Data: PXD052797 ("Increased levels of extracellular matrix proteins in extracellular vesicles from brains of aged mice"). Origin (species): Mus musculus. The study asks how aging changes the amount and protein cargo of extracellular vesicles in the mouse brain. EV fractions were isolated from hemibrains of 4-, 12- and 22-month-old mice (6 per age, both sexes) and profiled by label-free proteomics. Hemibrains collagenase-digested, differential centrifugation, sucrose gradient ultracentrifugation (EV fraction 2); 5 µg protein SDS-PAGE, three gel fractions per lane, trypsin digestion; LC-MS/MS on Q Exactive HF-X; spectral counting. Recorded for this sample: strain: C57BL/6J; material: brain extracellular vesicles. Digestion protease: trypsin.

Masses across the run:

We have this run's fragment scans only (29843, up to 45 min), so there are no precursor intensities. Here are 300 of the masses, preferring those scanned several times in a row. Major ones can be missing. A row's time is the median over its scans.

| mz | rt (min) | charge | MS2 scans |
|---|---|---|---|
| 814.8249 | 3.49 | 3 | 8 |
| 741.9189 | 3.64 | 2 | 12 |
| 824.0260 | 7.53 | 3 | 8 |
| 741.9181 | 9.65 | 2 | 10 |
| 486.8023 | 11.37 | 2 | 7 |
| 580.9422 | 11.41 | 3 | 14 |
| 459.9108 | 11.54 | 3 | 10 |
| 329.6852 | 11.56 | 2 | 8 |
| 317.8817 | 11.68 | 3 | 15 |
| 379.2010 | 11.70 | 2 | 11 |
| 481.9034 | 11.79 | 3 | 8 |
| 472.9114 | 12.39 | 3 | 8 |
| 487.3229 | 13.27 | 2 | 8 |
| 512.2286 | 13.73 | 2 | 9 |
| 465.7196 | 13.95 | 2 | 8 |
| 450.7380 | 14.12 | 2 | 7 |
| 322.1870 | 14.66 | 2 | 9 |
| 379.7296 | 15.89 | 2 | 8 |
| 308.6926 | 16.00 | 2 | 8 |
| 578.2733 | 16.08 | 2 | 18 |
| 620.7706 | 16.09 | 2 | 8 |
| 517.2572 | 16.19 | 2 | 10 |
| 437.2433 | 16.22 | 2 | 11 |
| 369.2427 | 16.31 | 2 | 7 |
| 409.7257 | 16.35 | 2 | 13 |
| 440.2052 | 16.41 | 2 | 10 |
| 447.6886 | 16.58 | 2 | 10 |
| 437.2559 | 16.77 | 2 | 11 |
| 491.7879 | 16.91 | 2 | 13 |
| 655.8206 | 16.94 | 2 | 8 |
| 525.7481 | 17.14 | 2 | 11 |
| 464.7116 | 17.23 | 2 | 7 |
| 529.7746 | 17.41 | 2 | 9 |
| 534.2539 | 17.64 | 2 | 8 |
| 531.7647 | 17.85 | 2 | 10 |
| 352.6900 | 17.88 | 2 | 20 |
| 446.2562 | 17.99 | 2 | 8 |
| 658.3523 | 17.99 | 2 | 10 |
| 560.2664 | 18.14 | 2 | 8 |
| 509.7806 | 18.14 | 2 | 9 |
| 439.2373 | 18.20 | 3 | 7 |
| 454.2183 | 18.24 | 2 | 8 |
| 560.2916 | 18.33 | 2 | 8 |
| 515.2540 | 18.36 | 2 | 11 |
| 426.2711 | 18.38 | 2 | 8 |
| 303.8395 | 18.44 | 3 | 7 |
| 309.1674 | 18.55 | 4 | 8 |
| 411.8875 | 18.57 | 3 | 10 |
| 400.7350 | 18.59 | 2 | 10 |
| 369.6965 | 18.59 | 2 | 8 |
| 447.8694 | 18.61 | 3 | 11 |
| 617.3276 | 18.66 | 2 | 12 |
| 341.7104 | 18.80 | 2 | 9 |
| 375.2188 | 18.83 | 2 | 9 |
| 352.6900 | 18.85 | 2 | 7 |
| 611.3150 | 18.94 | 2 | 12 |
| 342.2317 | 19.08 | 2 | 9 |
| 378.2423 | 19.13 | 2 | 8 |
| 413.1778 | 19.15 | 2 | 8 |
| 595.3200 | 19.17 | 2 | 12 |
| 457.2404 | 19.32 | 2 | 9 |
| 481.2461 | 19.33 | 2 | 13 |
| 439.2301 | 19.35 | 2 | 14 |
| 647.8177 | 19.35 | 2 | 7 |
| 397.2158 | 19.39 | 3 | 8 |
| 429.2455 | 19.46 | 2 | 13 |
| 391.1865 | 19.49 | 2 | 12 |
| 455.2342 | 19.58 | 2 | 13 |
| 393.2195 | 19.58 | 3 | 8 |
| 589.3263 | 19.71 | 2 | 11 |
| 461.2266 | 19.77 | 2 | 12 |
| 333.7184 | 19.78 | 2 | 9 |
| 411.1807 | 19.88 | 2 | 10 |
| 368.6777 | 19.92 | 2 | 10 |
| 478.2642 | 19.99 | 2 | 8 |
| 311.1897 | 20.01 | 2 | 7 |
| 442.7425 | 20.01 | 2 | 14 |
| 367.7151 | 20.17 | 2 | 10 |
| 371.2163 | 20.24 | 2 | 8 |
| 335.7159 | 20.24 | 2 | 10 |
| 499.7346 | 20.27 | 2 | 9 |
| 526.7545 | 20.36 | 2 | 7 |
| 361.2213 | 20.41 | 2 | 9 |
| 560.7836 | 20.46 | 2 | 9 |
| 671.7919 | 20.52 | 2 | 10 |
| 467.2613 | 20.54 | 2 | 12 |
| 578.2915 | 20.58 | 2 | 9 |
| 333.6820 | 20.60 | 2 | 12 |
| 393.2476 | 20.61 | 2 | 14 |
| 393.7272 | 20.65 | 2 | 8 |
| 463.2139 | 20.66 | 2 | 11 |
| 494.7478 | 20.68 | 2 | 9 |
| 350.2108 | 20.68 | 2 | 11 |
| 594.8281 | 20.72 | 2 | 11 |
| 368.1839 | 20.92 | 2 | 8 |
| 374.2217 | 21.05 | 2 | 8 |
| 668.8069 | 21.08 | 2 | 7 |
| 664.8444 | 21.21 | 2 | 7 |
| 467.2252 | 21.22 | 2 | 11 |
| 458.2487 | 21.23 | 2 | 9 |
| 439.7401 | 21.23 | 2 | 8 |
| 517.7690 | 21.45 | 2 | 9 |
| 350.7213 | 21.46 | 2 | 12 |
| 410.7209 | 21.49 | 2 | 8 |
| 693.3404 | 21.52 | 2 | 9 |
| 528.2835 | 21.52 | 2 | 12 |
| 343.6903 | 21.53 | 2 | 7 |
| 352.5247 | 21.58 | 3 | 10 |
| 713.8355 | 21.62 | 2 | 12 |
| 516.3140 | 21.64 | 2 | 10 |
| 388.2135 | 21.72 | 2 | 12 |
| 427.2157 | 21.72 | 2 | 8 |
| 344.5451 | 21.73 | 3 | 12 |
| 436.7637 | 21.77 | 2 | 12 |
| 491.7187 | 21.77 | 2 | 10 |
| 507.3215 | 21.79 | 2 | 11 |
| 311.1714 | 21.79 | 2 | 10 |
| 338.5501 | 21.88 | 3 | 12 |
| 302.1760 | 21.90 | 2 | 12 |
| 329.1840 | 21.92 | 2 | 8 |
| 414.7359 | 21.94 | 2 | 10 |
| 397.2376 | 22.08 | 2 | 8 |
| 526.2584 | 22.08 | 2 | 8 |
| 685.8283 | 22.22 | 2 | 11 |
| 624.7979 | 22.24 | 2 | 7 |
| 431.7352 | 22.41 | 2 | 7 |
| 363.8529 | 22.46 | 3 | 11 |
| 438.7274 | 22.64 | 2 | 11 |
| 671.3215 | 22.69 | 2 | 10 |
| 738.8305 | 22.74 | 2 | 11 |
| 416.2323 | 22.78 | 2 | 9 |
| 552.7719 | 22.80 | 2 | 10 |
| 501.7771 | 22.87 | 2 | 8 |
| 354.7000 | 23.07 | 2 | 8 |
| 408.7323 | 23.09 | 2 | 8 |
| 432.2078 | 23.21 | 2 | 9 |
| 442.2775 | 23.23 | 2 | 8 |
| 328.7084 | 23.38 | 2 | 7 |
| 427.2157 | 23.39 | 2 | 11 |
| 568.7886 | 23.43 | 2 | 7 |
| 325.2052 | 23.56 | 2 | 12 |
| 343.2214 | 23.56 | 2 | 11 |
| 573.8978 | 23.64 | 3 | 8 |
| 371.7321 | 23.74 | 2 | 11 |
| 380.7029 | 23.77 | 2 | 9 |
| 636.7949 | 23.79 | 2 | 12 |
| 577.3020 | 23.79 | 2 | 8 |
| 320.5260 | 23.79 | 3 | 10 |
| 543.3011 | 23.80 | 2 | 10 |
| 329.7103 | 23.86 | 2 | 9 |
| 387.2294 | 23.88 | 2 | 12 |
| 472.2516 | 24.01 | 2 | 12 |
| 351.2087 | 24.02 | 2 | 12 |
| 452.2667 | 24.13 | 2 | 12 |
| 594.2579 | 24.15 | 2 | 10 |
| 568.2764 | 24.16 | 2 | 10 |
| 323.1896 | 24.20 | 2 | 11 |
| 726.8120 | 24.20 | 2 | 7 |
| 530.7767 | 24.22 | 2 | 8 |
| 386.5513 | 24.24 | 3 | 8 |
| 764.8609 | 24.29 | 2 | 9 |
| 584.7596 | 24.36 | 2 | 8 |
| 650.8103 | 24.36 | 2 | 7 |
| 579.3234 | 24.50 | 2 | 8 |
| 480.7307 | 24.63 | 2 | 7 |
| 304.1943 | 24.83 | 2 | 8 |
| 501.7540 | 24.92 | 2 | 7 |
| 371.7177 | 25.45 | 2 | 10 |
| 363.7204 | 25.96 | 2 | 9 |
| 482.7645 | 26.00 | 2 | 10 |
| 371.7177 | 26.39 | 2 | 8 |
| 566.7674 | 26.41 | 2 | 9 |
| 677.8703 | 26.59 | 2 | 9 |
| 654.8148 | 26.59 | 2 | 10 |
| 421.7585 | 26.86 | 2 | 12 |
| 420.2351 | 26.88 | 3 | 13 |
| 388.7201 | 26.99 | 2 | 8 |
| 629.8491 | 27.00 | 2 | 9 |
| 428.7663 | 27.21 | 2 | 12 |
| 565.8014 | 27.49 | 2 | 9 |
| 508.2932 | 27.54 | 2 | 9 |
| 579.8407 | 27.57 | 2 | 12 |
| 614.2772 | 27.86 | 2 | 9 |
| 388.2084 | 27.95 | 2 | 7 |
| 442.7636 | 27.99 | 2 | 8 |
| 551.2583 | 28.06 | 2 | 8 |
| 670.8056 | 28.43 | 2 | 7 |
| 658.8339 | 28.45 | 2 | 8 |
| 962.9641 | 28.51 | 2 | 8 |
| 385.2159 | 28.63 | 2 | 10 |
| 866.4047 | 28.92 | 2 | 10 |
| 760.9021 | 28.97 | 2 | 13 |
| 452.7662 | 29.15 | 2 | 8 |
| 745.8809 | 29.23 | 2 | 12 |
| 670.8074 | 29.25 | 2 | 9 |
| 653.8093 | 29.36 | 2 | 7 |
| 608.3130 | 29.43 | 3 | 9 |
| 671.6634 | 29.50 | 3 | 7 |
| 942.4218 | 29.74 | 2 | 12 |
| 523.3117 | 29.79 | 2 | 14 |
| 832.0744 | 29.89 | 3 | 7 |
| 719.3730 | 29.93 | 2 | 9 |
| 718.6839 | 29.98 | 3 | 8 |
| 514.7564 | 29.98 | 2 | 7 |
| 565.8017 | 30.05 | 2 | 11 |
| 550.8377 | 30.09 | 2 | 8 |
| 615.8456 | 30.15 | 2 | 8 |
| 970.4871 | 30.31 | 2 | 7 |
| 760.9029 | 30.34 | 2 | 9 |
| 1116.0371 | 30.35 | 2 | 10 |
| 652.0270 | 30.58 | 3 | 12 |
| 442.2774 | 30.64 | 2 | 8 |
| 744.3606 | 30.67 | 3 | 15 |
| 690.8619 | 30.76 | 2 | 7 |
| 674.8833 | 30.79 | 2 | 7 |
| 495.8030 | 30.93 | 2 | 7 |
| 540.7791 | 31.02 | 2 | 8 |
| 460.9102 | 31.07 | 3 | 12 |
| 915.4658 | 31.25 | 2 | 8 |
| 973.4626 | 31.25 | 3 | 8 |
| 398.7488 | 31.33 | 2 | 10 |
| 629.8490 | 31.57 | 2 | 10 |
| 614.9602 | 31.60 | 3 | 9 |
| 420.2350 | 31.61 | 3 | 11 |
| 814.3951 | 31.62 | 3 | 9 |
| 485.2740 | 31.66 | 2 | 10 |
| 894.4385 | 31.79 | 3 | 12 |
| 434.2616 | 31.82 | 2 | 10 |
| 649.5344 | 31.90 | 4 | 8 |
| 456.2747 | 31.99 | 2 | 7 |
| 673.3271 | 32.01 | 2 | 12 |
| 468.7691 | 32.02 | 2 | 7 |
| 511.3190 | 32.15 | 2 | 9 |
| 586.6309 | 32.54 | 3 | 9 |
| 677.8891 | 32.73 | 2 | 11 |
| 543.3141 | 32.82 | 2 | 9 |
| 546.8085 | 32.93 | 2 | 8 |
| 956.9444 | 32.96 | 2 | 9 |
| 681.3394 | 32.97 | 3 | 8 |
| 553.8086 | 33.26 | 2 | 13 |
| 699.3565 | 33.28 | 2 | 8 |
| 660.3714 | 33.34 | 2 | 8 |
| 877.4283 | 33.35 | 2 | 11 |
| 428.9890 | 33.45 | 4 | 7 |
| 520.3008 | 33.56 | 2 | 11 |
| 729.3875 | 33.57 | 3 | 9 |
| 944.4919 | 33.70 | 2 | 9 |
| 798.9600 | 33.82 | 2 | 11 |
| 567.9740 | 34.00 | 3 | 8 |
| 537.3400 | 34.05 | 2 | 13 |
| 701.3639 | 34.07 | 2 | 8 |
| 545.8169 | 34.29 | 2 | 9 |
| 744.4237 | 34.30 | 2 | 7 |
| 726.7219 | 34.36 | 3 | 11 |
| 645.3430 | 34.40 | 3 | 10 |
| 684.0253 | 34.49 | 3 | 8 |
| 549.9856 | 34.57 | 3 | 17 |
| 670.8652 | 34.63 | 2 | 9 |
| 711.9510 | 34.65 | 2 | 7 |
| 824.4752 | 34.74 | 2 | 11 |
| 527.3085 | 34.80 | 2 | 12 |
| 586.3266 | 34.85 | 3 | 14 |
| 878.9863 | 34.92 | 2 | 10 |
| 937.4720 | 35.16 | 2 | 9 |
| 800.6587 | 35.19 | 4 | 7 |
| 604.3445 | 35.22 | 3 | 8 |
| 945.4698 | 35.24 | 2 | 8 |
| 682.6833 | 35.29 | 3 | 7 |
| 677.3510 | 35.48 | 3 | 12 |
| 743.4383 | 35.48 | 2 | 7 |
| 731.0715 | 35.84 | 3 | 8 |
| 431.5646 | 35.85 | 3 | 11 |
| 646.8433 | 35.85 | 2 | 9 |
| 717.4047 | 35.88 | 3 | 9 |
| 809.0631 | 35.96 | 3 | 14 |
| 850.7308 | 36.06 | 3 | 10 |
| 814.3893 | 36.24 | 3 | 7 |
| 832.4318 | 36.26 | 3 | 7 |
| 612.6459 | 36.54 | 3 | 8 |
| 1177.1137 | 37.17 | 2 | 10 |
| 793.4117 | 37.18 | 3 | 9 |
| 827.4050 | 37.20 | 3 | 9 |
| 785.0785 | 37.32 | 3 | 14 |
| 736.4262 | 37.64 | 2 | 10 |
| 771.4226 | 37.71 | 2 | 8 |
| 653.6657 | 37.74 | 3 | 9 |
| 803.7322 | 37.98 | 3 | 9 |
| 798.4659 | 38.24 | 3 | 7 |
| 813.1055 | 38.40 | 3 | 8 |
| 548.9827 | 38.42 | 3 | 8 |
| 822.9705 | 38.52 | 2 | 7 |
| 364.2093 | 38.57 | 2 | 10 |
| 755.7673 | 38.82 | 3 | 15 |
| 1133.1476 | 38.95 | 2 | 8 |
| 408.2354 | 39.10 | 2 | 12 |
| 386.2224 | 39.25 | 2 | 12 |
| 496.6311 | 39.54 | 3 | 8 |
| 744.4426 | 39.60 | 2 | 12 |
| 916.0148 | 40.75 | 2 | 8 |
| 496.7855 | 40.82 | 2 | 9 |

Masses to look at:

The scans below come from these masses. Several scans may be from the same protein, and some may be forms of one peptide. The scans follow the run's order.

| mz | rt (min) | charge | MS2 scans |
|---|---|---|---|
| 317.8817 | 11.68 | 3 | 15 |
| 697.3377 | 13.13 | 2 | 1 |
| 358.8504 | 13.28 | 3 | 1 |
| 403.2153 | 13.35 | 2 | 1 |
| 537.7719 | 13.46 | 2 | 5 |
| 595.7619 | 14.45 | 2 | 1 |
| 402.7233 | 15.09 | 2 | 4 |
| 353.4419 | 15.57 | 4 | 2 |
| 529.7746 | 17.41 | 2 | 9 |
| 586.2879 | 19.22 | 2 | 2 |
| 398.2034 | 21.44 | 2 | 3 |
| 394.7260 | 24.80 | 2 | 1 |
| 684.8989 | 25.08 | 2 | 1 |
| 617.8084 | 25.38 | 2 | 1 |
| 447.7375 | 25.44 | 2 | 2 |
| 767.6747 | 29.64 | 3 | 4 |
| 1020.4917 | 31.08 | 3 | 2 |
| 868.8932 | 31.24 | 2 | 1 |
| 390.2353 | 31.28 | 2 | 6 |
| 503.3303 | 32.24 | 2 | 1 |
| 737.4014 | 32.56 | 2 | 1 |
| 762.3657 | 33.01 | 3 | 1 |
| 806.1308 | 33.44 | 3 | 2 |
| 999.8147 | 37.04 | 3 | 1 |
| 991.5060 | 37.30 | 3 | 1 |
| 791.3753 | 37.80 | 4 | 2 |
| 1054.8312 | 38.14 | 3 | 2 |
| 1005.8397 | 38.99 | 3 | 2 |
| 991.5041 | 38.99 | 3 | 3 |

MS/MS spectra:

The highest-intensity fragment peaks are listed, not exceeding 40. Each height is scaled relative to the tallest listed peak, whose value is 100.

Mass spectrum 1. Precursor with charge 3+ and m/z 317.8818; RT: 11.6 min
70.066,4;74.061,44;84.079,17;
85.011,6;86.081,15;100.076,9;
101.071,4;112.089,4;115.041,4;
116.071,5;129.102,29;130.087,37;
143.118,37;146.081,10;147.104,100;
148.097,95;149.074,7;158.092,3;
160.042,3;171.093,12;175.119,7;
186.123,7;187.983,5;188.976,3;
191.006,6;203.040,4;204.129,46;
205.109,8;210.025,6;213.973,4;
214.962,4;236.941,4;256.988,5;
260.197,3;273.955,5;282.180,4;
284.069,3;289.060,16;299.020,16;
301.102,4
Best candidate: no confident match

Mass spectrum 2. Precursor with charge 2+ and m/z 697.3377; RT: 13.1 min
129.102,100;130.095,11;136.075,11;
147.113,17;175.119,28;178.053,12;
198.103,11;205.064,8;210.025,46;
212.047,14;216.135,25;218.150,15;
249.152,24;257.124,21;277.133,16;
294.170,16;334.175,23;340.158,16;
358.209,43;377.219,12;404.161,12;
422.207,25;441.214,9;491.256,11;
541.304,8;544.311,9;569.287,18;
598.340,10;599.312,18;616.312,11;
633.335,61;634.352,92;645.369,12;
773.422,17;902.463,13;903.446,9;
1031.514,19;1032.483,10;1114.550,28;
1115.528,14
Best candidate: SKM(+15.99)EEQTQQIR
ID confidence: probable
From: Apolipoprotein E (Apoe, P08226)
Assignments:
129.102,100 unknown;130.095,11 unknown;136.075,11 unknown;
147.113,17 unknown;175.119,28 y1;178.053,12 unknown;
198.103,11 unknown;205.064,8 unknown;210.025,46 unknown;
212.047,14 unknown;216.135,25 b2;218.150,15 unknown;
249.152,24 unknown;257.124,21 unknown;277.133,16 unknown;
294.170,16 unknown;334.175,23 unknown;340.158,16 unknown;
358.209,43 unknown;377.219,12 unknown;404.161,12 unknown;
422.207,25 unknown;441.214,9 unknown;491.256,11 unknown;
541.304,8 unknown;544.311,9 y4;569.287,18 unknown;
598.340,10 unknown;599.312,18 unknown;616.312,11 unknown;
633.335,61 unknown;634.352,92 unknown;645.369,12 y5;
773.422,17 y6;902.463,13 y7;903.446,9 unknown;
1031.514,19 y8;1032.483,10 unknown;1114.550,28 y9-CH4SO;
1115.528,14 unknown

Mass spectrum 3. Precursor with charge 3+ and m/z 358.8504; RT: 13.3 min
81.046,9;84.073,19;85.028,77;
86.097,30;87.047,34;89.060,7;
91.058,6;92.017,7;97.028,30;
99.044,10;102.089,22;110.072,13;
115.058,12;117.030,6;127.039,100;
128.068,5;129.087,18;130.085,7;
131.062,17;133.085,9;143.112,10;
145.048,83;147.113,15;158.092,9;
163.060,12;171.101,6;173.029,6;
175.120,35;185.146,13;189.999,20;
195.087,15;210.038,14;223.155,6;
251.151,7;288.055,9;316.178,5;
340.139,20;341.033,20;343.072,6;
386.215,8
Best candidate: HIM(+15.99)STTNVR
ID confidence: probable
From: Vesicular glutamate transporter 1 (Slc17a7, Q3TXX4)
Assignments:
81.046,9 unknown;84.073,19 unknown;85.028,77 unknown;
86.097,30 L/I immonium;87.047,34 unknown;89.060,7 unknown;
91.058,6 unknown;92.017,7 unknown;97.028,30 unknown;
99.044,10 unknown;102.089,22 unknown;110.072,13 H immonium;
115.058,12 unknown;117.030,6 unknown;127.039,100 unknown;
128.068,5 unknown;129.087,18 unknown;130.085,7 unknown;
131.062,17 unknown;133.085,9 unknown;143.112,10 unknown;
145.048,83 unknown;147.113,15 unknown;158.092,9 y1-NH3;
163.060,12 unknown;171.101,6 unknown;173.029,6 unknown;
175.120,35 y1;185.146,13 unknown;189.999,20 unknown;
195.087,15 unknown;210.038,14 unknown;223.155,6 a2;
251.151,7 b2;288.055,9 unknown;316.178,5 unknown;
340.139,20 unknown;341.033,20 unknown;343.072,6 unknown;
386.215,8 unknown

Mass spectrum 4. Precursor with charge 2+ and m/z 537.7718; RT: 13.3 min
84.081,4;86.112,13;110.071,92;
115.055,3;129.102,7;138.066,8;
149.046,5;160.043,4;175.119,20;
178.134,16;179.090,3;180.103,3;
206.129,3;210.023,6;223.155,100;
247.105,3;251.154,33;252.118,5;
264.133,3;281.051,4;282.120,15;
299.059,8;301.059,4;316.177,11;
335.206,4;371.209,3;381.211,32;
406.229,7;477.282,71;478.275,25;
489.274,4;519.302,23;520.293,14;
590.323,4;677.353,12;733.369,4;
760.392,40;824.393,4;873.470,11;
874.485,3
Best candidate: HIM(+15.99)STTNVR
ID confidence: secure
From: Vesicular glutamate transporter 1 (Slc17a7, Q3TXX4)
Assignments:
84.081,4 unknown;86.112,13 unknown;110.071,92 H immonium;
115.055,3 unknown;129.102,7 unknown;138.066,8 unknown;
149.046,5 unknown;160.043,4 unknown;175.119,20 y1;
178.134,16 unknown;179.090,3 unknown;180.103,3 unknown;
206.129,3 unknown;210.023,6 unknown;223.155,100 a2;
247.105,3 unknown;251.154,33 b2;252.118,5 unknown;
264.133,3 unknown;281.051,4 unknown;282.120,15 unknown;
299.059,8 unknown;301.059,4 unknown;316.177,11 unknown;
335.206,4 unknown;371.209,3 y3-NH3;381.211,32 unknown;
406.229,7 unknown;477.282,71 unknown;478.275,25 unknown;
489.274,4 y4;519.302,23 unknown;520.293,14 unknown;
590.323,4 y5;677.353,12 y6;733.369,4 unknown;
760.392,40 y7-CH4SO;824.393,4 y7;873.470,11 unknown;
874.485,3 unknown

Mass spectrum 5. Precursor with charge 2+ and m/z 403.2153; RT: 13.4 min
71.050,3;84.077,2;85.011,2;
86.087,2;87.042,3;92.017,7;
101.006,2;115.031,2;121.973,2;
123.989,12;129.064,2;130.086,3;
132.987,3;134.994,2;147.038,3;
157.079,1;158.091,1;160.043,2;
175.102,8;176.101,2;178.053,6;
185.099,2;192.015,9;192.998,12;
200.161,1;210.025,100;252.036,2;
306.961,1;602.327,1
Best candidate: QSGLLC(+57.02)K
ID confidence: uncertain
From: Terminal uridylyltransferase 7 (Tut7, Q5BLK4), if the peptide is right
Assignments:
71.050,3 unknown;84.077,2 unknown;85.011,2 unknown;
86.087,2 unknown;87.042,3 unknown;92.017,7 unknown;
101.006,2 unknown;115.031,2 unknown;121.973,2 unknown;
123.989,12 unknown;129.064,2 unknown;130.086,3 y1-NH3;
132.987,3 unknown;134.994,2 unknown;147.038,3 unknown;
157.079,1 unknown;158.091,1 unknown;160.043,2 unknown;
175.102,8 unknown;176.101,2 unknown;178.053,6 unknown;
185.099,2 unknown;192.015,9 unknown;192.998,12 unknown;
200.161,1 unknown;210.025,100 unknown;252.036,2 unknown;
306.961,1 unknown;602.327,1 unknown

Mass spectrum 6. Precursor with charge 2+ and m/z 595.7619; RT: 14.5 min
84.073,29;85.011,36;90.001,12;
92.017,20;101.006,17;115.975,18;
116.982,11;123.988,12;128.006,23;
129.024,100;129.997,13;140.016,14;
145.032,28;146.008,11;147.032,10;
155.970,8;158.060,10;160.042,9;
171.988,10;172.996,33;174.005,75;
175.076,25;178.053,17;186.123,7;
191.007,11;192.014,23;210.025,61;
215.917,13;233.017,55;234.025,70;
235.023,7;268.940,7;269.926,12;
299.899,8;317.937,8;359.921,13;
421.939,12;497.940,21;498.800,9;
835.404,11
Best candidate: unknown

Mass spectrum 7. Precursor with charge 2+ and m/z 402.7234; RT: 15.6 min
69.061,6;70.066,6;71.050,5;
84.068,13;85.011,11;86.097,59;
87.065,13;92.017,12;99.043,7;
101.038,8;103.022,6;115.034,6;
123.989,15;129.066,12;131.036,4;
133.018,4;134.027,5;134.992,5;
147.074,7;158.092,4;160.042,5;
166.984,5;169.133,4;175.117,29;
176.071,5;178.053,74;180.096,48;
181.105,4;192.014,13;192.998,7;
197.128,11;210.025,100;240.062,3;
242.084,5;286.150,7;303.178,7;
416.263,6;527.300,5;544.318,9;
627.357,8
Best candidate: M(+15.99)IQGALR
ID confidence: uncertain
Other candidates: M(+15.99)GALLQR (outside chance); LM(+15.99)QAAVR (outside chance)
The fragments do not clearly separate these candidates.
From: Beta-1,3-N-acetylglucosaminyltransferase manic fringe (Mfng, O09008), if the peptide is right
Assignments (top candidate):
69.061,6 unknown;70.066,6 unknown;71.050,5 unknown;
84.068,13 unknown;85.011,11 unknown;86.097,59 L/I immonium;
87.065,13 unknown;92.017,12 unknown;99.043,7 unknown;
101.038,8 unknown;103.022,6 unknown;115.034,6 unknown;
123.989,15 unknown;129.066,12 unknown;131.036,4 unknown;
133.018,4 unknown;134.027,5 unknown;134.992,5 unknown;
147.074,7 unknown;158.092,4 y1-NH3;160.042,5 unknown;
166.984,5 unknown;169.133,4 unknown;175.117,29 y1;
176.071,5 unknown;178.053,74 unknown;180.096,48 unknown;
181.105,4 unknown;192.014,13 unknown;192.998,7 unknown;
197.128,11 b2-CH4SO;210.025,100 unknown;240.062,3 unknown;
242.084,5 unknown;286.150,7 unknown;303.178,7 unknown;
416.263,6 y4;527.300,5 y5-NH3;544.318,9 y5;
627.357,8 unknown

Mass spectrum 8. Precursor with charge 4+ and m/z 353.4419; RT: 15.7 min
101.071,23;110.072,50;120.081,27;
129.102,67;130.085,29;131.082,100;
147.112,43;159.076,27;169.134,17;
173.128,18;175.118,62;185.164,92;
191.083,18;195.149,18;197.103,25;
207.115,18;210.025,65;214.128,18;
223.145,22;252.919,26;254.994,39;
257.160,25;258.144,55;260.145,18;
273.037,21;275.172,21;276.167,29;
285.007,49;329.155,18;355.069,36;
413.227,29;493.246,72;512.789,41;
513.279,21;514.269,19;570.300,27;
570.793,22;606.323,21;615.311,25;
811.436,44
Best candidate: LSADGRPVTTHTR
ID confidence: secure
From: Vesicular glutamate transporter 1 (Slc17a7, Q3TXX4)
Assignments:
101.071,23 unknown;110.072,50 H immonium;120.081,27 unknown;
129.102,67 unknown;130.085,29 unknown;131.082,100 unknown;
147.112,43 unknown;159.076,27 unknown;169.134,17 unknown;
173.128,18 a2;175.118,62 y1;185.164,92 unknown;
191.083,18 unknown;195.149,18 unknown;197.103,25 unknown;
207.115,18 y3++;210.025,65 unknown;214.128,18 unknown;
223.145,22 unknown;252.919,26 unknown;254.994,39 unknown;
257.160,25 unknown;258.144,55 unknown;260.145,18 unknown;
273.037,21 unknown;275.172,21 unknown;276.167,29 y2;
285.007,49 unknown;329.155,18 internal DGR;355.069,36 unknown;
413.227,29 y3;493.246,72 unknown;512.789,41 y9++;
513.279,21 unknown;514.269,19 y4;570.300,27 y10++;
570.793,22 unknown;606.323,21 unknown;615.311,25 y5;
811.436,44 y7

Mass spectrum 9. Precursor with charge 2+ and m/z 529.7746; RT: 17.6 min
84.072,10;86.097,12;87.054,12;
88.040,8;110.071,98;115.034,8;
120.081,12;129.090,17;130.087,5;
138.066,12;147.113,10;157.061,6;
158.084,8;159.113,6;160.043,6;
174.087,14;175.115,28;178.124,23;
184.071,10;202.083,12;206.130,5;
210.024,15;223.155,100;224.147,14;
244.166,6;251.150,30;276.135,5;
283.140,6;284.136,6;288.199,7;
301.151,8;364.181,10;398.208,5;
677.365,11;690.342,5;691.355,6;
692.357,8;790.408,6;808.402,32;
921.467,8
Against scan 4, this peptide measures about 15.99 Da lighter. Recurring here: scan 4's b2 and y6. Shifted by that mass: that scan's y7 to 808.402.
Best candidate: HIMSTTNVR
ID confidence: probable
From: Vesicular glutamate transporter 1 (Slc17a7, Q3TXX4)
Assignments:
84.072,10 unknown;86.097,12 L/I immonium;87.054,12 unknown;
88.040,8 unknown;110.071,98 H immonium;115.034,8 unknown;
120.081,12 unknown;129.090,17 unknown;130.087,5 unknown;
138.066,12 unknown;147.113,10 unknown;157.061,6 unknown;
158.084,8 unknown;159.113,6 unknown;160.043,6 unknown;
174.087,14 unknown;175.115,28 unknown;178.124,23 unknown;
184.071,10 unknown;202.083,12 unknown;206.130,5 unknown;
210.024,15 unknown;223.155,100 a2;224.147,14 unknown;
244.166,6 unknown;251.150,30 b2;276.135,5 unknown;
283.140,6 unknown;284.136,6 unknown;288.199,7 unknown;
301.151,8 unknown;364.181,10 b3-H2O;398.208,5 unknown;
677.365,11 y6;690.342,5 unknown;691.355,6 unknown;
692.357,8 unknown;790.408,6 unknown;808.402,32 y7;
921.467,8 y8

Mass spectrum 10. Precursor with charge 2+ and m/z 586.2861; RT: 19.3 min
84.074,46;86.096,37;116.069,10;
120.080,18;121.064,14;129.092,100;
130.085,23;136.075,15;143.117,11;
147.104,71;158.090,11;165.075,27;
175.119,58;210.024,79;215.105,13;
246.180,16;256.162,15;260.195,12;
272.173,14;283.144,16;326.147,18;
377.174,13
Best candidate: no confident match

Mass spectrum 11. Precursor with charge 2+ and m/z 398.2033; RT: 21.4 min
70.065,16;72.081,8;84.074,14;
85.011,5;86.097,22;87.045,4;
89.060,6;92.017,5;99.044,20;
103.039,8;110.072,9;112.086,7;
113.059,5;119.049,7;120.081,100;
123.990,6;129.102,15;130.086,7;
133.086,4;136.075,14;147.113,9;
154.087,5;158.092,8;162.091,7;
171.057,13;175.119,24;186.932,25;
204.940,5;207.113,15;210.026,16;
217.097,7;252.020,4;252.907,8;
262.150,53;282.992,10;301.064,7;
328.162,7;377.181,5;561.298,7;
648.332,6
Best candidate: FSALDSR
ID confidence: secure
From: UDP-glucose:glycoprotein glucosyltransferase 1 (Uggt1, Q6P5E4)
Assignments:
70.065,16 unknown;72.081,8 unknown;84.074,14 unknown;
85.011,5 unknown;86.097,22 L/I immonium;87.045,4 unknown;
89.060,6 unknown;92.017,5 unknown;99.044,20 unknown;
103.039,8 unknown;110.072,9 unknown;112.086,7 R-NH3 immonium;
113.059,5 unknown;119.049,7 unknown;120.081,100 F immonium;
123.990,6 unknown;129.102,15 unknown;130.086,7 unknown;
133.086,4 unknown;136.075,14 unknown;147.113,9 unknown;
154.087,5 unknown;158.092,8 y1-NH3;162.091,7 unknown;
171.057,13 unknown;175.119,24 y1;186.932,25 unknown;
204.940,5 unknown;207.113,15 a2;210.026,16 unknown;
217.097,7 b2-H2O;252.020,4 unknown;252.907,8 unknown;
262.150,53 y2;282.992,10 unknown;301.064,7 unknown;
328.162,7 unknown;377.181,5 y3;561.298,7 y5;
648.332,6 y6

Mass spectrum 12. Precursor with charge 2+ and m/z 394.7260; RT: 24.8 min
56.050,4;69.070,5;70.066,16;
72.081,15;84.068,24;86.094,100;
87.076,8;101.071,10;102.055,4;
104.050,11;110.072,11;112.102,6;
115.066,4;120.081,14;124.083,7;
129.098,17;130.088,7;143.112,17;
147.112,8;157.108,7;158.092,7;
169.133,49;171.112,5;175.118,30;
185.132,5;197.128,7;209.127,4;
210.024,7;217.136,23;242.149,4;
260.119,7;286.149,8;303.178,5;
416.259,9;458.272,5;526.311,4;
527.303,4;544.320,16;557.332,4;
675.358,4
Best candidate: MIQGALR
ID confidence: probable
From: Beta-1,3-N-acetylglucosaminyltransferase manic fringe (Mfng, O09008)
Assignments:
56.050,4 unknown;69.070,5 unknown;70.066,16 unknown;
72.081,15 unknown;84.068,24 unknown;86.094,100 L/I immonium;
87.076,8 unknown;101.071,10 Q immonium;102.055,4 unknown;
104.050,11 M immonium;110.072,11 unknown;112.102,6 unknown;
115.066,4 unknown;120.081,14 unknown;124.083,7 unknown;
129.098,17 unknown;130.088,7 unknown;143.112,17 unknown;
147.112,8 unknown;157.108,7 y1-H2O;158.092,7 y1-NH3;
169.133,49 unknown;171.112,5 unknown;175.118,30 y1;
185.132,5 unknown;197.128,7 unknown;209.127,4 unknown;
210.024,7 unknown;217.136,23 a2;242.149,4 internal GAL;
260.119,7 unknown;286.149,8 unknown;303.178,5 unknown;
416.259,9 y4;458.272,5 unknown;526.311,4 unknown;
527.303,4 y5-NH3;544.320,16 y5;557.332,4 unknown;
675.358,4 unknown

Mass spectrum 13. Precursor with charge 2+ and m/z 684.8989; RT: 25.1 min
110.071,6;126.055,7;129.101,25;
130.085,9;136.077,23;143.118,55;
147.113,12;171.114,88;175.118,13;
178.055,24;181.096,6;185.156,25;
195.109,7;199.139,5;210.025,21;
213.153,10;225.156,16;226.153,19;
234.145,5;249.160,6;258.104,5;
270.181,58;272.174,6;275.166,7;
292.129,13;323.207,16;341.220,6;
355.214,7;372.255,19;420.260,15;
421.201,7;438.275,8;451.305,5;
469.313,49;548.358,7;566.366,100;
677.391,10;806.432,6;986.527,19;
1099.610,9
Best candidate: AVVIYQEPPPKK
ID confidence: secure
From: Long-chain-fatty-acid--CoA ligase ACSBG1 (Acsbg1, Q99PU5)
Assignments:
110.071,6 unknown;126.055,7 unknown;129.101,25 y1-H2O;
130.085,9 y1-NH3;136.077,23 Y immonium;143.118,55 a2;
147.113,12 y1;171.114,88 b2;175.118,13 unknown;
178.055,24 unknown;181.096,6 unknown;185.156,25 unknown;
195.109,7 unknown;199.139,5 unknown;210.025,21 unknown;
213.153,10 unknown;225.156,16 unknown;226.153,19 internal PK;
234.145,5 unknown;249.160,6 unknown;258.104,5 unknown;
270.181,58 b3;272.174,6 unknown;275.166,7 unknown;
292.129,13 internal YQ;323.207,16 internal PPK;341.220,6 unknown;
355.214,7 unknown;372.255,19 y3;420.260,15 internal PPPK;
421.201,7 unknown;438.275,8 unknown;451.305,5 y4-H2O;
469.313,49 y4;548.358,7 unknown;566.366,100 y5;
677.391,10 y6-H2O;806.432,6 y7-NH3;986.527,19 y8;
1099.610,9 y9

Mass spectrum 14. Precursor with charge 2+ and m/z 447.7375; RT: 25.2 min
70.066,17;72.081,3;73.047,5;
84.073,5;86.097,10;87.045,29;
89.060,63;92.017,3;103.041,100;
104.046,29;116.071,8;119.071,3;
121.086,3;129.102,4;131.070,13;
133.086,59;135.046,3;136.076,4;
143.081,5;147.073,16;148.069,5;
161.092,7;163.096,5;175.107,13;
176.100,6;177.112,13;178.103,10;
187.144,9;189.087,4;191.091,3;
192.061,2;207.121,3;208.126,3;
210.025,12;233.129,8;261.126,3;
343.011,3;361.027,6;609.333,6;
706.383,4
Best candidate: STPYTAVR
ID confidence: probable
From: Protein RER1 (Rer1, Q9CQU3)
Assignments:
70.066,17 P immonium;72.081,3 V immonium;73.047,5 unknown;
84.073,5 unknown;86.097,10 unknown;87.045,29 unknown;
89.060,63 unknown;92.017,3 unknown;103.041,100 unknown;
104.046,29 unknown;116.071,8 unknown;119.071,3 unknown;
121.086,3 unknown;129.102,4 unknown;131.070,13 unknown;
133.086,59 unknown;135.046,3 unknown;136.076,4 Y immonium;
143.081,5 unknown;147.073,16 unknown;148.069,5 unknown;
161.092,7 a2;163.096,5 unknown;175.107,13 unknown;
176.100,6 unknown;177.112,13 unknown;178.103,10 unknown;
187.144,9 unknown;189.087,4 b2;191.091,3 unknown;
192.061,2 unknown;207.121,3 unknown;208.126,3 unknown;
210.025,12 unknown;233.129,8 unknown;261.126,3 unknown;
343.011,3 unknown;361.027,6 unknown;609.333,6 y5;
706.383,4 y6

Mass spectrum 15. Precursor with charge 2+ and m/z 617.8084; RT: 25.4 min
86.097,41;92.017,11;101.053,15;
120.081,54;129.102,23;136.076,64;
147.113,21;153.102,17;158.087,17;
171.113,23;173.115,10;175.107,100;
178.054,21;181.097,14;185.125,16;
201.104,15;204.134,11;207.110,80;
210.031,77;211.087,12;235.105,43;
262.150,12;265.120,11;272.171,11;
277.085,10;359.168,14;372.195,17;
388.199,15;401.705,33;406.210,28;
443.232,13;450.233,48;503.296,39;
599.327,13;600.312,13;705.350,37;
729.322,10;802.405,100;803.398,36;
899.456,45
Best candidate: AYTPPSDLQSR
ID confidence: secure
From: Large ribosomal subunit protein mL50 (Mrpl50, Q8VDT9)
Assignments:
86.097,41 L/I immonium;92.017,11 unknown;101.053,15 unknown;
120.081,54 unknown;129.102,23 unknown;136.076,64 Y immonium;
147.113,21 unknown;153.102,17 unknown;158.087,17 unknown;
171.113,23 unknown;173.115,10 unknown;175.107,100 unknown;
178.054,21 unknown;181.097,14 unknown;185.125,16 unknown;
201.104,15 unknown;204.134,11 unknown;207.110,80 a2;
210.031,77 unknown;211.087,12 unknown;235.105,43 b2;
262.150,12 y2;265.120,11 internal YT;272.171,11 unknown;
277.085,10 unknown;359.168,14 unknown;372.195,17 y3-H2O;
388.199,15 unknown;401.705,33 y7++;406.210,28 unknown;
443.232,13 unknown;450.233,48 y8++;503.296,39 y4;
599.327,13 unknown;600.312,13 y5-H2O;705.350,37 y6;
729.322,10 unknown;802.405,100 y7;803.398,36 unknown;
899.456,45 y8

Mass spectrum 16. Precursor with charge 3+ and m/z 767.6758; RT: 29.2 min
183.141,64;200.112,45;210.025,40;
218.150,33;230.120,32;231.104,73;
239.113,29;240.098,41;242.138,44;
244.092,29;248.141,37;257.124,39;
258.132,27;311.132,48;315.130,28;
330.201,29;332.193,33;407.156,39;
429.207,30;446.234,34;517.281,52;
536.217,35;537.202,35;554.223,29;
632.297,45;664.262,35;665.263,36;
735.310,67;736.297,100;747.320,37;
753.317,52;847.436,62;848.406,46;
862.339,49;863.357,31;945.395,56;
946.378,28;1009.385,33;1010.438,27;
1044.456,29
Best candidate: QFYDQALQQAVM(+15.99)DDDANNAK
ID confidence: secure
From: CD81 antigen (Cd81, P35762)
Assignments:
183.141,64 unknown;200.112,45 unknown;210.025,40 unknown;
218.150,33 y2;230.120,32 unknown;231.104,73 unknown;
239.113,29 unknown;240.098,41 unknown;242.138,44 unknown;
244.092,29 internal DQ;248.141,37 a2;257.124,39 internal QQ;
258.132,27 unknown;311.132,48 unknown;315.130,28 internal DQA;
330.201,29 unknown;332.193,33 y3;407.156,39 internal YDQ;
429.207,30 y4-NH3;446.234,34 y4;517.281,52 unknown;
536.217,35 b4-H2O;537.202,35 b4-NH3;554.223,29 b4;
632.297,45 y6;664.262,35 b5-H2O;665.263,36 b5-NH3;
735.310,67 b6-H2O;736.297,100 b6-NH3;747.320,37 y7;
753.317,52 b6;847.436,62 unknown;848.406,46 unknown;
862.339,49 y8;863.357,31 unknown;945.395,56 unknown;
946.378,28 unknown;1009.385,33 y9;1010.438,27 unknown;
1044.456,29 y10-CH4SO

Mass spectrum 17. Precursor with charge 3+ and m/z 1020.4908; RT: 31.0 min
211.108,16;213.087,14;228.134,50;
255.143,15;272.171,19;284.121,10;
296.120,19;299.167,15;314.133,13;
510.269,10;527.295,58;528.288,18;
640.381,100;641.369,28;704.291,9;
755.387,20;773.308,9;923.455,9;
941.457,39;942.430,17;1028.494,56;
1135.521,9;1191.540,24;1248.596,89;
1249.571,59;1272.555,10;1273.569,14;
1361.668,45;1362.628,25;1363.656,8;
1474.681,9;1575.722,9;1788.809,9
Best candidate: VQAENDFGKGPEPDTIIGYSGEDLPSAPR
ID confidence: probable
From: Neurofascin (Nfasc, Q810U3)
Assignments:
211.108,16 b2-NH3;213.087,14 internal PD;228.134,50 b2;
255.143,15 y2-NH3;272.171,19 y2;284.121,10 unknown;
296.120,19 unknown;299.167,15 b3;314.133,13 internal PDT;
510.269,10 y5-NH3;527.295,58 y5;528.288,18 unknown;
640.381,100 y6;641.369,28 unknown;704.291,9 unknown;
755.387,20 unknown;773.308,9 unknown;923.455,9 y9-H2O;
941.457,39 y9;942.430,17 unknown;1028.494,56 y10;
1135.521,9 unknown;1191.540,24 unknown;1248.596,89 y12;
1249.571,59 unknown;1272.555,10 unknown;1273.569,14 unknown;
1361.668,45 y13;1362.628,25 unknown;1363.656,8 unknown;
1474.681,9 unknown;1575.722,9 unknown;1788.809,9 unknown

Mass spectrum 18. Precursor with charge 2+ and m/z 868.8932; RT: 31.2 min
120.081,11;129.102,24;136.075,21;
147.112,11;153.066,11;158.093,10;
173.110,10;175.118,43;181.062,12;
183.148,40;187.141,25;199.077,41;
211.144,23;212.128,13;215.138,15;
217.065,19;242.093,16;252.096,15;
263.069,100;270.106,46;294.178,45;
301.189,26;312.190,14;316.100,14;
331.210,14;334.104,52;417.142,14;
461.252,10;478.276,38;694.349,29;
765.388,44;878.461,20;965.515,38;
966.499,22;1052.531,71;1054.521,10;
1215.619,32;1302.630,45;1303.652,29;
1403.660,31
Best candidate: M(+15.99)DATSYSSIASEFGVR
ID confidence: secure
From: Protein disulfide-isomerase TMX3 (Tmx3, Q8BXZ1)
Assignments:
120.081,11 F immonium;129.102,24 unknown;136.075,21 Y immonium;
147.112,11 unknown;153.066,11 unknown;158.093,10 y1-NH3;
173.110,10 unknown;175.118,43 y1;181.062,12 unknown;
183.148,40 unknown;187.141,25 unknown;199.077,41 unknown;
211.144,23 unknown;212.128,13 unknown;215.138,15 unknown;
217.065,19 unknown;242.093,16 unknown;252.096,15 unknown;
263.069,100 b2;270.106,46 b3-CH4SO;294.178,45 unknown;
301.189,26 unknown;312.190,14 unknown;316.100,14 b3-H2O;
331.210,14 y3;334.104,52 b3;417.142,14 b4-H2O;
461.252,10 y4-NH3;478.276,38 y4;694.349,29 y6;
765.388,44 y7;878.461,20 y8;965.515,38 y9;
966.499,22 unknown;1052.531,71 y10;1054.521,10 unknown;
1215.619,32 y11;1302.630,45 y12;1303.652,29 unknown;
1403.660,31 y13

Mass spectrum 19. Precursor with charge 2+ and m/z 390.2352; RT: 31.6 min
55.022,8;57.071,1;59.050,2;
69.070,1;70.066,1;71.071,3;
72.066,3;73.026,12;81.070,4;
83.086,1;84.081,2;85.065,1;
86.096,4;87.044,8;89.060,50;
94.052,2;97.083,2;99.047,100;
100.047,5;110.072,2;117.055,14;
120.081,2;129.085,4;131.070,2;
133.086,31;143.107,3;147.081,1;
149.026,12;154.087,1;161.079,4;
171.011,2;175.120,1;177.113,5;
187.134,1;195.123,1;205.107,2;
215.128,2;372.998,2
Best candidate: none found

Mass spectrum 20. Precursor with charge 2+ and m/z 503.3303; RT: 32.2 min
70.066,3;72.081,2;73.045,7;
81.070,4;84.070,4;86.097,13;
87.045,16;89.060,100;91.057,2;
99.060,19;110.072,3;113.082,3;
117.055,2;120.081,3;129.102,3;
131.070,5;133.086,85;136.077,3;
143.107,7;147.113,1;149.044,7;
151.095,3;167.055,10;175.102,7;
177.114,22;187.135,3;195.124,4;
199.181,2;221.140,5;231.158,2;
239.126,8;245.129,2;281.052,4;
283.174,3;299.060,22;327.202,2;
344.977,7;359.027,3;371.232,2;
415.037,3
Best candidate: no reliable match

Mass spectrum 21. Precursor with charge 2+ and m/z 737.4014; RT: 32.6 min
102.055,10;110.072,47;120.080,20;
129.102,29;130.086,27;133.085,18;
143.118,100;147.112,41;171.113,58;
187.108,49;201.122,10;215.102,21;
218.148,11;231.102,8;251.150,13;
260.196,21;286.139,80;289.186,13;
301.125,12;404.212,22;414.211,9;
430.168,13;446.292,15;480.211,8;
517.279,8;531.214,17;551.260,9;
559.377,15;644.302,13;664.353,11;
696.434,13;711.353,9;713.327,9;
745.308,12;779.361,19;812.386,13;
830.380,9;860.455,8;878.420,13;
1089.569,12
Best candidate: AVDVTEYHLSVIK
ID confidence: secure
From: Synaptotagmin-12 (Syt12, Q920N7)
Assignments:
102.055,10 E immonium;110.072,47 H immonium;120.080,20 unknown;
129.102,29 y1-H2O;130.086,27 y1-NH3;133.085,18 unknown;
143.118,100 a2;147.112,41 y1;171.113,58 b2;
187.108,49 internal SV;201.122,10 internal VT;215.102,21 internal VD;
218.148,11 unknown;231.102,8 unknown;251.150,13 internal HL;
260.196,21 y2;286.139,80 b3;289.186,13 unknown;
301.125,12 unknown;404.212,22 unknown;414.211,9 internal YHL;
430.168,13 internal EYH;446.292,15 y4;480.211,8 unknown;
517.279,8 unknown;531.214,17 unknown;551.260,9 unknown;
559.377,15 y5;644.302,13 unknown;664.353,11 b12++;
696.434,13 y6;711.353,9 unknown;713.327,9 unknown;
745.308,12 unknown;779.361,19 unknown;812.386,13 unknown;
830.380,9 unknown;860.455,8 unknown;878.420,13 unknown;
1089.569,12 unknown

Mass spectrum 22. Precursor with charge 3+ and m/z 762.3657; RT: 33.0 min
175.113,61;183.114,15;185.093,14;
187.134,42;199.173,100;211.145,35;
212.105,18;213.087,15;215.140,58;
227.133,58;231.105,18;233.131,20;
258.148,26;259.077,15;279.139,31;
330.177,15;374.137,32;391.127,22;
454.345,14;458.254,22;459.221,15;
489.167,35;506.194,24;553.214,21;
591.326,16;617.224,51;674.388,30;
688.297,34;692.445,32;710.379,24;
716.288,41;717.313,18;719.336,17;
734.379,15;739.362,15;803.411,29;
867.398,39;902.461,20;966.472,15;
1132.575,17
Best candidate: LIPEM(+15.99)DQVFTEVEM(+15.99)TTLEK
ID confidence: uncertain
From: Hypoxia up-regulated protein 1 (Hyou1, Q9JKR6), if the peptide is right
Assignments:
175.113,61 unknown;183.114,15 unknown;185.093,14 unknown;
187.134,42 unknown;199.173,100 unknown;211.145,35 unknown;
212.105,18 unknown;213.087,15 unknown;215.140,58 unknown;
227.133,58 unknown;231.105,18 unknown;233.131,20 unknown;
258.148,26 y2-H2O;259.077,15 unknown;279.139,31 unknown;
330.177,15 unknown;374.137,32 unknown;391.127,22 unknown;
454.345,14 unknown;458.254,22 unknown;459.221,15 unknown;
489.167,35 unknown;506.194,24 unknown;553.214,21 unknown;
591.326,16 y5;617.224,51 unknown;674.388,30 unknown;
688.297,34 unknown;692.445,32 unknown;710.379,24 unknown;
716.288,41 unknown;717.313,18 unknown;719.336,17 unknown;
734.379,15 unknown;739.362,15 unknown;803.411,29 y7-CH4SO;
867.398,39 y7;902.461,20 unknown;966.472,15 y8;
1132.575,17 y10-CH4SO

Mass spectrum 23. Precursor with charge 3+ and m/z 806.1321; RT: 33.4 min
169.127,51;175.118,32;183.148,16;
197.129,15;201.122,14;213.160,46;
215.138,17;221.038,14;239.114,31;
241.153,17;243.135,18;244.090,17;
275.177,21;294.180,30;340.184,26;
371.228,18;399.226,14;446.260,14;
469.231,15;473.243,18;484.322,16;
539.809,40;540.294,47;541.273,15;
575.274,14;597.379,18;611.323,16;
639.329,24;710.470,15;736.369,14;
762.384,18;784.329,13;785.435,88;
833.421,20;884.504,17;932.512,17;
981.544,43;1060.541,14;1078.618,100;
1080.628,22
Best candidate: LKELIITAGGENVPPVPIEEAVK
ID confidence: probable
From: Long-chain-fatty-acid--CoA ligase ACSBG1 (Acsbg1, Q99PU5)
Assignments:
169.127,51 unknown;175.118,32 unknown;183.148,16 unknown;
197.129,15 unknown;201.122,14 unknown;213.160,46 unknown;
215.138,17 unknown;221.038,14 unknown;239.114,31 unknown;
241.153,17 unknown;243.135,18 unknown;244.090,17 internal GGE;
275.177,21 unknown;294.180,30 internal VPP;340.184,26 internal PIE;
371.228,18 b3;399.226,14 unknown;446.260,14 y4;
469.231,15 internal PIEE;473.243,18 unknown;484.322,16 unknown;
539.809,40 y10++;540.294,47 unknown;541.273,15 unknown;
575.274,14 unknown;597.379,18 unknown;611.323,16 unknown;
639.329,24 internal PIEEAV;710.470,15 b6;736.369,14 unknown;
762.384,18 unknown;784.329,13 unknown;785.435,88 y7;
833.421,20 unknown;884.504,17 y8;932.512,17 unknown;
981.544,43 y9;1060.541,14 unknown;1078.618,100 y10;
1080.628,22 unknown

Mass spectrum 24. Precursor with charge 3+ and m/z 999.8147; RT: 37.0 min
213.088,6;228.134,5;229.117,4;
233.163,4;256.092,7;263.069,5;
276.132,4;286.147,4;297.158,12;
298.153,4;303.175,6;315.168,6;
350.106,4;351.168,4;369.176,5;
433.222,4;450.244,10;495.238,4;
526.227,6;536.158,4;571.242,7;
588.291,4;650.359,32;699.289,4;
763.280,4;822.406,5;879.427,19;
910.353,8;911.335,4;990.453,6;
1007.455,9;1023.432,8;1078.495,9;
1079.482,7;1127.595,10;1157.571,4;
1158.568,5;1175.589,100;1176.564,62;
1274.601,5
Best candidate: DASDM(+15.99)VQFINSILDGTVPAQGGDSIFQR
ID confidence: probable
From: Protein disulfide-isomerase TMX3 (Tmx3, Q8BXZ1)
Assignments:
213.088,6 unknown;228.134,5 internal VQ;229.117,4 internal LD;
233.163,4 unknown;256.092,7 b3-H2O;263.069,5 internal DM(+15.99);
276.132,4 internal QF;286.147,4 y2-NH3;297.158,12 unknown;
298.153,4 unknown;303.175,6 y2;315.168,6 unknown;
350.106,4 unknown;351.168,4 unknown;369.176,5 unknown;
433.222,4 y3-NH3;450.244,10 y3;495.238,4 y9-H2O++;
526.227,6 unknown;536.158,4 b5;571.242,7 unknown;
588.291,4 y11++;650.359,32 y5;699.289,4 b7-CH4SO;
763.280,4 b7;822.406,5 y7;879.427,19 y8;
910.353,8 b8;911.335,4 unknown;990.453,6 y9-NH3;
1007.455,9 unknown;1023.432,8 b9;1078.495,9 unknown;
1079.482,7 unknown;1127.595,10 unknown;1157.571,4 y11-H2O;
1158.568,5 y11-NH3;1175.589,100 y11;1176.564,62 unknown;
1274.601,5 unknown

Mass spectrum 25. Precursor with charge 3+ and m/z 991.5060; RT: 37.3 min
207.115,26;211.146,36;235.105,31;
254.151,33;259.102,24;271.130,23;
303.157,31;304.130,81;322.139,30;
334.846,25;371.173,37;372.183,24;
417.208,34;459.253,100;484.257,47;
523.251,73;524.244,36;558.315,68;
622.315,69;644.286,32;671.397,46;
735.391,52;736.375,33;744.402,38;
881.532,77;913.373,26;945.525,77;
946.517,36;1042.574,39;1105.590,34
Best candidate: YASILMGISNGVGTLSGM(+15.99)VC(+57.02)PIIVGAM(+15.99)TK
ID confidence: probable
From: Vesicular glutamate transporter 1 (Slc17a7, Q3TXX4) (or a close relative)
Assignments:
207.115,26 a2;211.146,36 unknown;235.105,31 b2;
254.151,33 unknown;259.102,24 internal SNG;271.130,23 unknown;
303.157,31 y6-NH3++;304.130,81 b3-H2O;322.139,30 b3;
334.846,25 unknown;371.173,37 internal C(+57.02)PI;372.183,24 internal GISN;
417.208,34 b4-H2O;459.253,100 y5-CH4SO;484.257,47 internal C(+57.02)PII;
523.251,73 y5;524.244,36 unknown;558.315,68 unknown;
622.315,69 y6;644.286,32 unknown;671.397,46 unknown;
735.391,52 y7;736.375,33 b7;744.402,38 unknown;
881.532,77 unknown;913.373,26 unknown;945.525,77 y9;
946.517,36 unknown;1042.574,39 unknown;1105.590,34 y10

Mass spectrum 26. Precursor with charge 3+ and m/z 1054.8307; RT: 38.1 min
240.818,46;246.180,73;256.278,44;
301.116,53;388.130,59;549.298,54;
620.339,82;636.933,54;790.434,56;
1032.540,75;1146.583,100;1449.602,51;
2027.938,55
Best candidate: GQDM(+15.99)ETEAHQNKLEEM(+15.99)INELAVAMTAVK
ID confidence: uncertain
From: Transmembrane emp24 domain-containing protein 2 (Tmed2, Q9R0Q3), if the peptide is right
Assignments:
240.818,46 unknown;246.180,73 y2;256.278,44 unknown;
301.116,53 b3;388.130,59 unknown;549.298,54 y5;
620.339,82 y6;636.933,54 unknown;790.434,56 y8;
1032.540,75 unknown;1146.583,100 unknown;1449.602,51 unknown;
2027.938,55 unknown

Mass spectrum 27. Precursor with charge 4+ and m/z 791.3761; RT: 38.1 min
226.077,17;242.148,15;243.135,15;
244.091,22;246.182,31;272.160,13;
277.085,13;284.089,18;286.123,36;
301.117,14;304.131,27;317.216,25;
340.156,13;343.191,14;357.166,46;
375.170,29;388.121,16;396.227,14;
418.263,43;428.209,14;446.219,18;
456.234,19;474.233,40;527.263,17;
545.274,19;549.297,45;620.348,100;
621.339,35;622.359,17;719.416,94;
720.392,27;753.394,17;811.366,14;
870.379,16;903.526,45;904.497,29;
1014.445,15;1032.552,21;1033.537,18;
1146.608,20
Best candidate: GQDM(+15.99)ETEAHQNKLEEM(+15.99)INELAVAMTAVK
ID confidence: probable
From: Transmembrane emp24 domain-containing protein 2 (Tmed2, Q9R0Q3)
Assignments:
226.077,17 unknown;242.148,15 internal AVA;243.135,15 internal LE;
244.091,22 internal QD;246.182,31 y2;272.160,13 internal TAV;
277.085,13 internal M(+15.99)E;284.089,18 b3-NH3;286.123,36 unknown;
301.117,14 b3;304.131,27 internal AMT;317.216,25 y3;
340.156,13 unknown;343.191,14 unknown;357.166,46 unknown;
375.170,29 internal M(+15.99)IN;388.121,16 unknown;396.227,14 unknown;
418.263,43 y4;428.209,14 internal NELA;446.219,18 unknown;
456.234,19 unknown;474.233,40 unknown;527.263,17 unknown;
545.274,19 unknown;549.297,45 y5;620.348,100 y6;
621.339,35 y12-H2O++;622.359,17 unknown;719.416,94 y7;
720.392,27 unknown;753.394,17 unknown;811.366,14 unknown;
870.379,16 b15-NH3++;903.526,45 y9;904.497,29 unknown;
1014.445,15 unknown;1032.552,21 y10;1033.537,18 unknown;
1146.608,20 y11

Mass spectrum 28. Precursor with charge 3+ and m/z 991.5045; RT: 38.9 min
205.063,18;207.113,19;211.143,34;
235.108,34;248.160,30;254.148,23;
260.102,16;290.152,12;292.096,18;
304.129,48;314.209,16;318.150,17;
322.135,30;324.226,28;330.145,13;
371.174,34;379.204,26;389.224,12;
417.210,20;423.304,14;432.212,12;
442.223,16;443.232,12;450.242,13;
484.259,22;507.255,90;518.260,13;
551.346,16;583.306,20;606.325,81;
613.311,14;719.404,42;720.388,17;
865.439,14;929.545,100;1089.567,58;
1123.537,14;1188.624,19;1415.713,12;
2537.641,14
Best candidate: YASILM(+15.99)GISNGVGTLSGM(+15.99)VC(+57.02)PIIVGAMTK
ID confidence: probable
From: Vesicular glutamate transporter 1 (Slc17a7, Q3TXX4) (or a close relative)
Assignments:
205.063,18 internal M(+15.99)G;207.113,19 a2;211.143,34 internal PI;
235.108,34 b2;248.160,30 y2;254.148,23 unknown;
260.102,16 unknown;290.152,12 unknown;292.096,18 internal SGM(+15.99);
304.129,48 b3-H2O;314.209,16 unknown;318.150,17 unknown;
322.135,30 b3;324.226,28 internal PII;330.145,13 unknown;
371.174,34 internal C(+57.02)PI;379.204,26 y3;389.224,12 unknown;
417.210,20 b4-H2O;423.304,14 unknown;432.212,12 unknown;
442.223,16 unknown;443.232,12 unknown;450.242,13 y4;
484.259,22 internal C(+57.02)PII;507.255,90 y5;518.260,13 unknown;
551.346,16 unknown;583.306,20 unknown;606.325,81 y6;
613.311,14 unknown;719.404,42 y7;720.388,17 unknown;
865.439,14 b8;929.545,100 y9;1089.567,58 y10;
1123.537,14 b11;1188.624,19 y11;1415.713,12 unknown;
2537.641,14 unknown

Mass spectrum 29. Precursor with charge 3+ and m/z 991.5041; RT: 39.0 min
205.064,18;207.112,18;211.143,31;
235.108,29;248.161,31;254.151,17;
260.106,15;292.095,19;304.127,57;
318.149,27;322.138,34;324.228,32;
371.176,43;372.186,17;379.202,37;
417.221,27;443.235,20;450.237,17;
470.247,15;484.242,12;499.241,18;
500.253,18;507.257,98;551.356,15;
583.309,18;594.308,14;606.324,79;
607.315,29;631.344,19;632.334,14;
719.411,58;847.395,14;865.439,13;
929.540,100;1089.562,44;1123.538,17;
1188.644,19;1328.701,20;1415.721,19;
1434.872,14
Same precursor as scan 28 and at about the same time. Shared peaks include scan 28's y3, y4, y5, y6, y7, y9, y10 and y11.
Best candidate: YASILM(+15.99)GISNGVGTLSGM(+15.99)VC(+57.02)PIIVGAMTK
ID confidence: probable
From: Vesicular glutamate transporter 1 (Slc17a7, Q3TXX4) (or a close relative)
Assignments:
205.064,18 internal M(+15.99)G;207.112,18 a2;211.143,31 internal PI;
235.108,29 b2;248.161,31 y2;254.151,17 unknown;
260.106,15 internal VC(+57.02);292.095,19 internal SGM(+15.99);304.127,57 b3-H2O;
318.149,27 internal LM(+15.99)G;322.138,34 b3;324.228,32 internal PII;
371.176,43 internal C(+57.02)PI;372.186,17 internal GISN;379.202,37 y3;
417.221,27 unknown;443.235,20 unknown;450.237,17 y4;
470.247,15 unknown;484.242,12 unknown;499.241,18 unknown;
500.253,18 unknown;507.257,98 y5;551.356,15 internal PIIVGA;
583.309,18 unknown;594.308,14 unknown;606.324,79 y6;
607.315,29 unknown;631.344,19 b6-CH4SO;632.334,14 unknown;
719.411,58 y7;847.395,14 unknown;865.439,13 b8;
929.540,100 y9;1089.562,44 y10;1123.538,17 b11;
1188.644,19 y11;1328.701,20 y13-CH4SO;1415.721,19 unknown;
1434.872,14 unknown

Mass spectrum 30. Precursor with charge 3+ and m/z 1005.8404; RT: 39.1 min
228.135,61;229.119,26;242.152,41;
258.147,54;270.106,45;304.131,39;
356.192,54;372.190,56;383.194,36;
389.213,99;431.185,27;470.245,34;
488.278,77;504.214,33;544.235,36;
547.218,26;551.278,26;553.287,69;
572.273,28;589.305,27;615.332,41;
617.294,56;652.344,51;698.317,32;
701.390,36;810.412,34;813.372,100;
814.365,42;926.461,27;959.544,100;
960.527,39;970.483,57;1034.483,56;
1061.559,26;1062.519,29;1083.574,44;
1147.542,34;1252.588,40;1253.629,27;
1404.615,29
Best candidate: GM(+15.99)VEALPDGLSVEDILNVLGM(+15.99)ENVVNQK
ID confidence: probable
From: Secretogranin-2 (Scg2, Q03517)
Assignments:
228.135,61 unknown;229.119,26 unknown;242.152,41 unknown;
258.147,54 y2-NH3;270.106,45 internal PDG;304.131,39 b3;
356.192,54 unknown;372.190,56 y3-NH3;383.194,36 unknown;
389.213,99 y3;431.185,27 unknown;470.245,34 unknown;
488.278,77 y4;504.214,33 b5;544.235,36 unknown;
547.218,26 unknown;551.278,26 unknown;553.287,69 unknown;
572.273,28 unknown;589.305,27 unknown;615.332,41 unknown;
617.294,56 b6;652.344,51 unknown;698.317,32 unknown;
701.390,36 y6;810.412,34 unknown;813.372,100 unknown;
814.365,42 unknown;926.461,27 unknown;959.544,100 unknown;
960.527,39 unknown;970.483,57 y9-CH4SO;1034.483,56 y9;
1061.559,26 unknown;1062.519,29 unknown;1083.574,44 y10-CH4SO;
1147.542,34 unknown;1252.588,40 unknown;1253.629,27 unknown;
1404.615,29 unknown

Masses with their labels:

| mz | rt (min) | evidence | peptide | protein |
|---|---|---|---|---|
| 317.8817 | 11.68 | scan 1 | unassigned | - |
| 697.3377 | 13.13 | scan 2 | SKM(+15.99)EEQTQQIR | Apoe |
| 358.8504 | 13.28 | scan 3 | HIM(+15.99)STTNVR | Slc17a7 |
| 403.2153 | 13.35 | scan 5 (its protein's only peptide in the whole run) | QSGLLC(+57.02)K (uncertain) | Tut7, if the peptide is right (rests on one peptide) |
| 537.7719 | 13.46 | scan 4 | HIM(+15.99)STTNVR | Slc17a7 |
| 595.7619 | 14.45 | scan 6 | unassigned | - |
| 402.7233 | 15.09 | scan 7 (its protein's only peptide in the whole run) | M(+15.99)IQGALR (only a guess) | Mfng, if the peptide is right (rests on one peptide) |
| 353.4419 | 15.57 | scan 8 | LSADGRPVTTHTR | Slc17a7 |
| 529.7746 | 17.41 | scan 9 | HIMSTTNVR | Slc17a7 |
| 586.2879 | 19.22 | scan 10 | unassigned | - |
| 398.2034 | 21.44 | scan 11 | FSALDSR | Uggt1 |
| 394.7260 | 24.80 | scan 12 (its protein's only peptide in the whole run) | MIQGALR | Mfng (rests on one peptide) |
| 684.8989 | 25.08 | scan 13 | AVVIYQEPPPKK | Acsbg1 |
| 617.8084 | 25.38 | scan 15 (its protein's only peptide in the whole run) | AYTPPSDLQSR | Mrpl50 (rests on one peptide) |
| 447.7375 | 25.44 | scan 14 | STPYTAVR | Rer1 |
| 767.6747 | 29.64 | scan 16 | QFYDQALQQAVM(+15.99)DDDANNAK | Cd81 |
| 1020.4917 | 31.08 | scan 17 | VQAENDFGKGPEPDTIIGYSGEDLPSAPR | Nfasc |
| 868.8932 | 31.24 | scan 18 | M(+15.99)DATSYSSIASEFGVR | Tmx3 |
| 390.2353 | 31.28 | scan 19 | unassigned | - |
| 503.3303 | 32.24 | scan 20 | unassigned | - |
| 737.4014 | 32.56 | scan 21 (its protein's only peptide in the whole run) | AVDVTEYHLSVIK | Syt12 (rests on one peptide) |
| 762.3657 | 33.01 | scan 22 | LIPEM(+15.99)DQVFTEVEM(+15.99)TTLEK (uncertain) | Hyou1, if the peptide is right |
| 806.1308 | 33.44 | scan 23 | LKELIITAGGENVPPVPIEEAVK | Acsbg1 |
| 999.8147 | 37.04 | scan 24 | DASDM(+15.99)VQFINSILDGTVPAQGGDSIFQR | Tmx3 |
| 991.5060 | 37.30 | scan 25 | YASILMGISNGVGTLSGM(+15.99)VC(+57.02)PIIVGAM(+15.99)TK | Slc17a7 (or a close relative) |
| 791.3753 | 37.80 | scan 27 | GQDM(+15.99)ETEAHQNKLEEM(+15.99)INELAVAMTAVK | Tmed2 |
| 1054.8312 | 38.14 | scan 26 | GQDM(+15.99)ETEAHQNKLEEM(+15.99)INELAVAMTAVK (uncertain) | Tmed2, if the peptide is right |
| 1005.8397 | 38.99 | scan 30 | GM(+15.99)VEALPDGLSVEDILNVLGM(+15.99)ENVVNQK | Scg2 |
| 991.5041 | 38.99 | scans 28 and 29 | YASILM(+15.99)GISNGVGTLSGM(+15.99)VC(+57.02)PIIVGAMTK | Slc17a7 (or a close relative) |

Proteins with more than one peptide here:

- Scans 3, 4, 8, 9, 25, 28 and 29: 3 peptides of Vesicular glutamate transporter 1 (Slc17a7, Q3TXX4). These scans cover residues 35-47, 369-377 and 433-461 of its 560 residues. 1 of the peptides could also come from a close relative.
- Scans 13 and 23: 2 peptides of Long-chain-fatty-acid--CoA ligase ACSBG1 (Acsbg1, Q99PU5). These scans cover residues 228-239 and 563-585 of its 721 residues.
- Scans 18 and 24: 2 peptides of Protein disulfide-isomerase TMX3 (Tmx3, Q8BXZ1). These scans cover residues 85-100 and 331-358 of its 456 residues.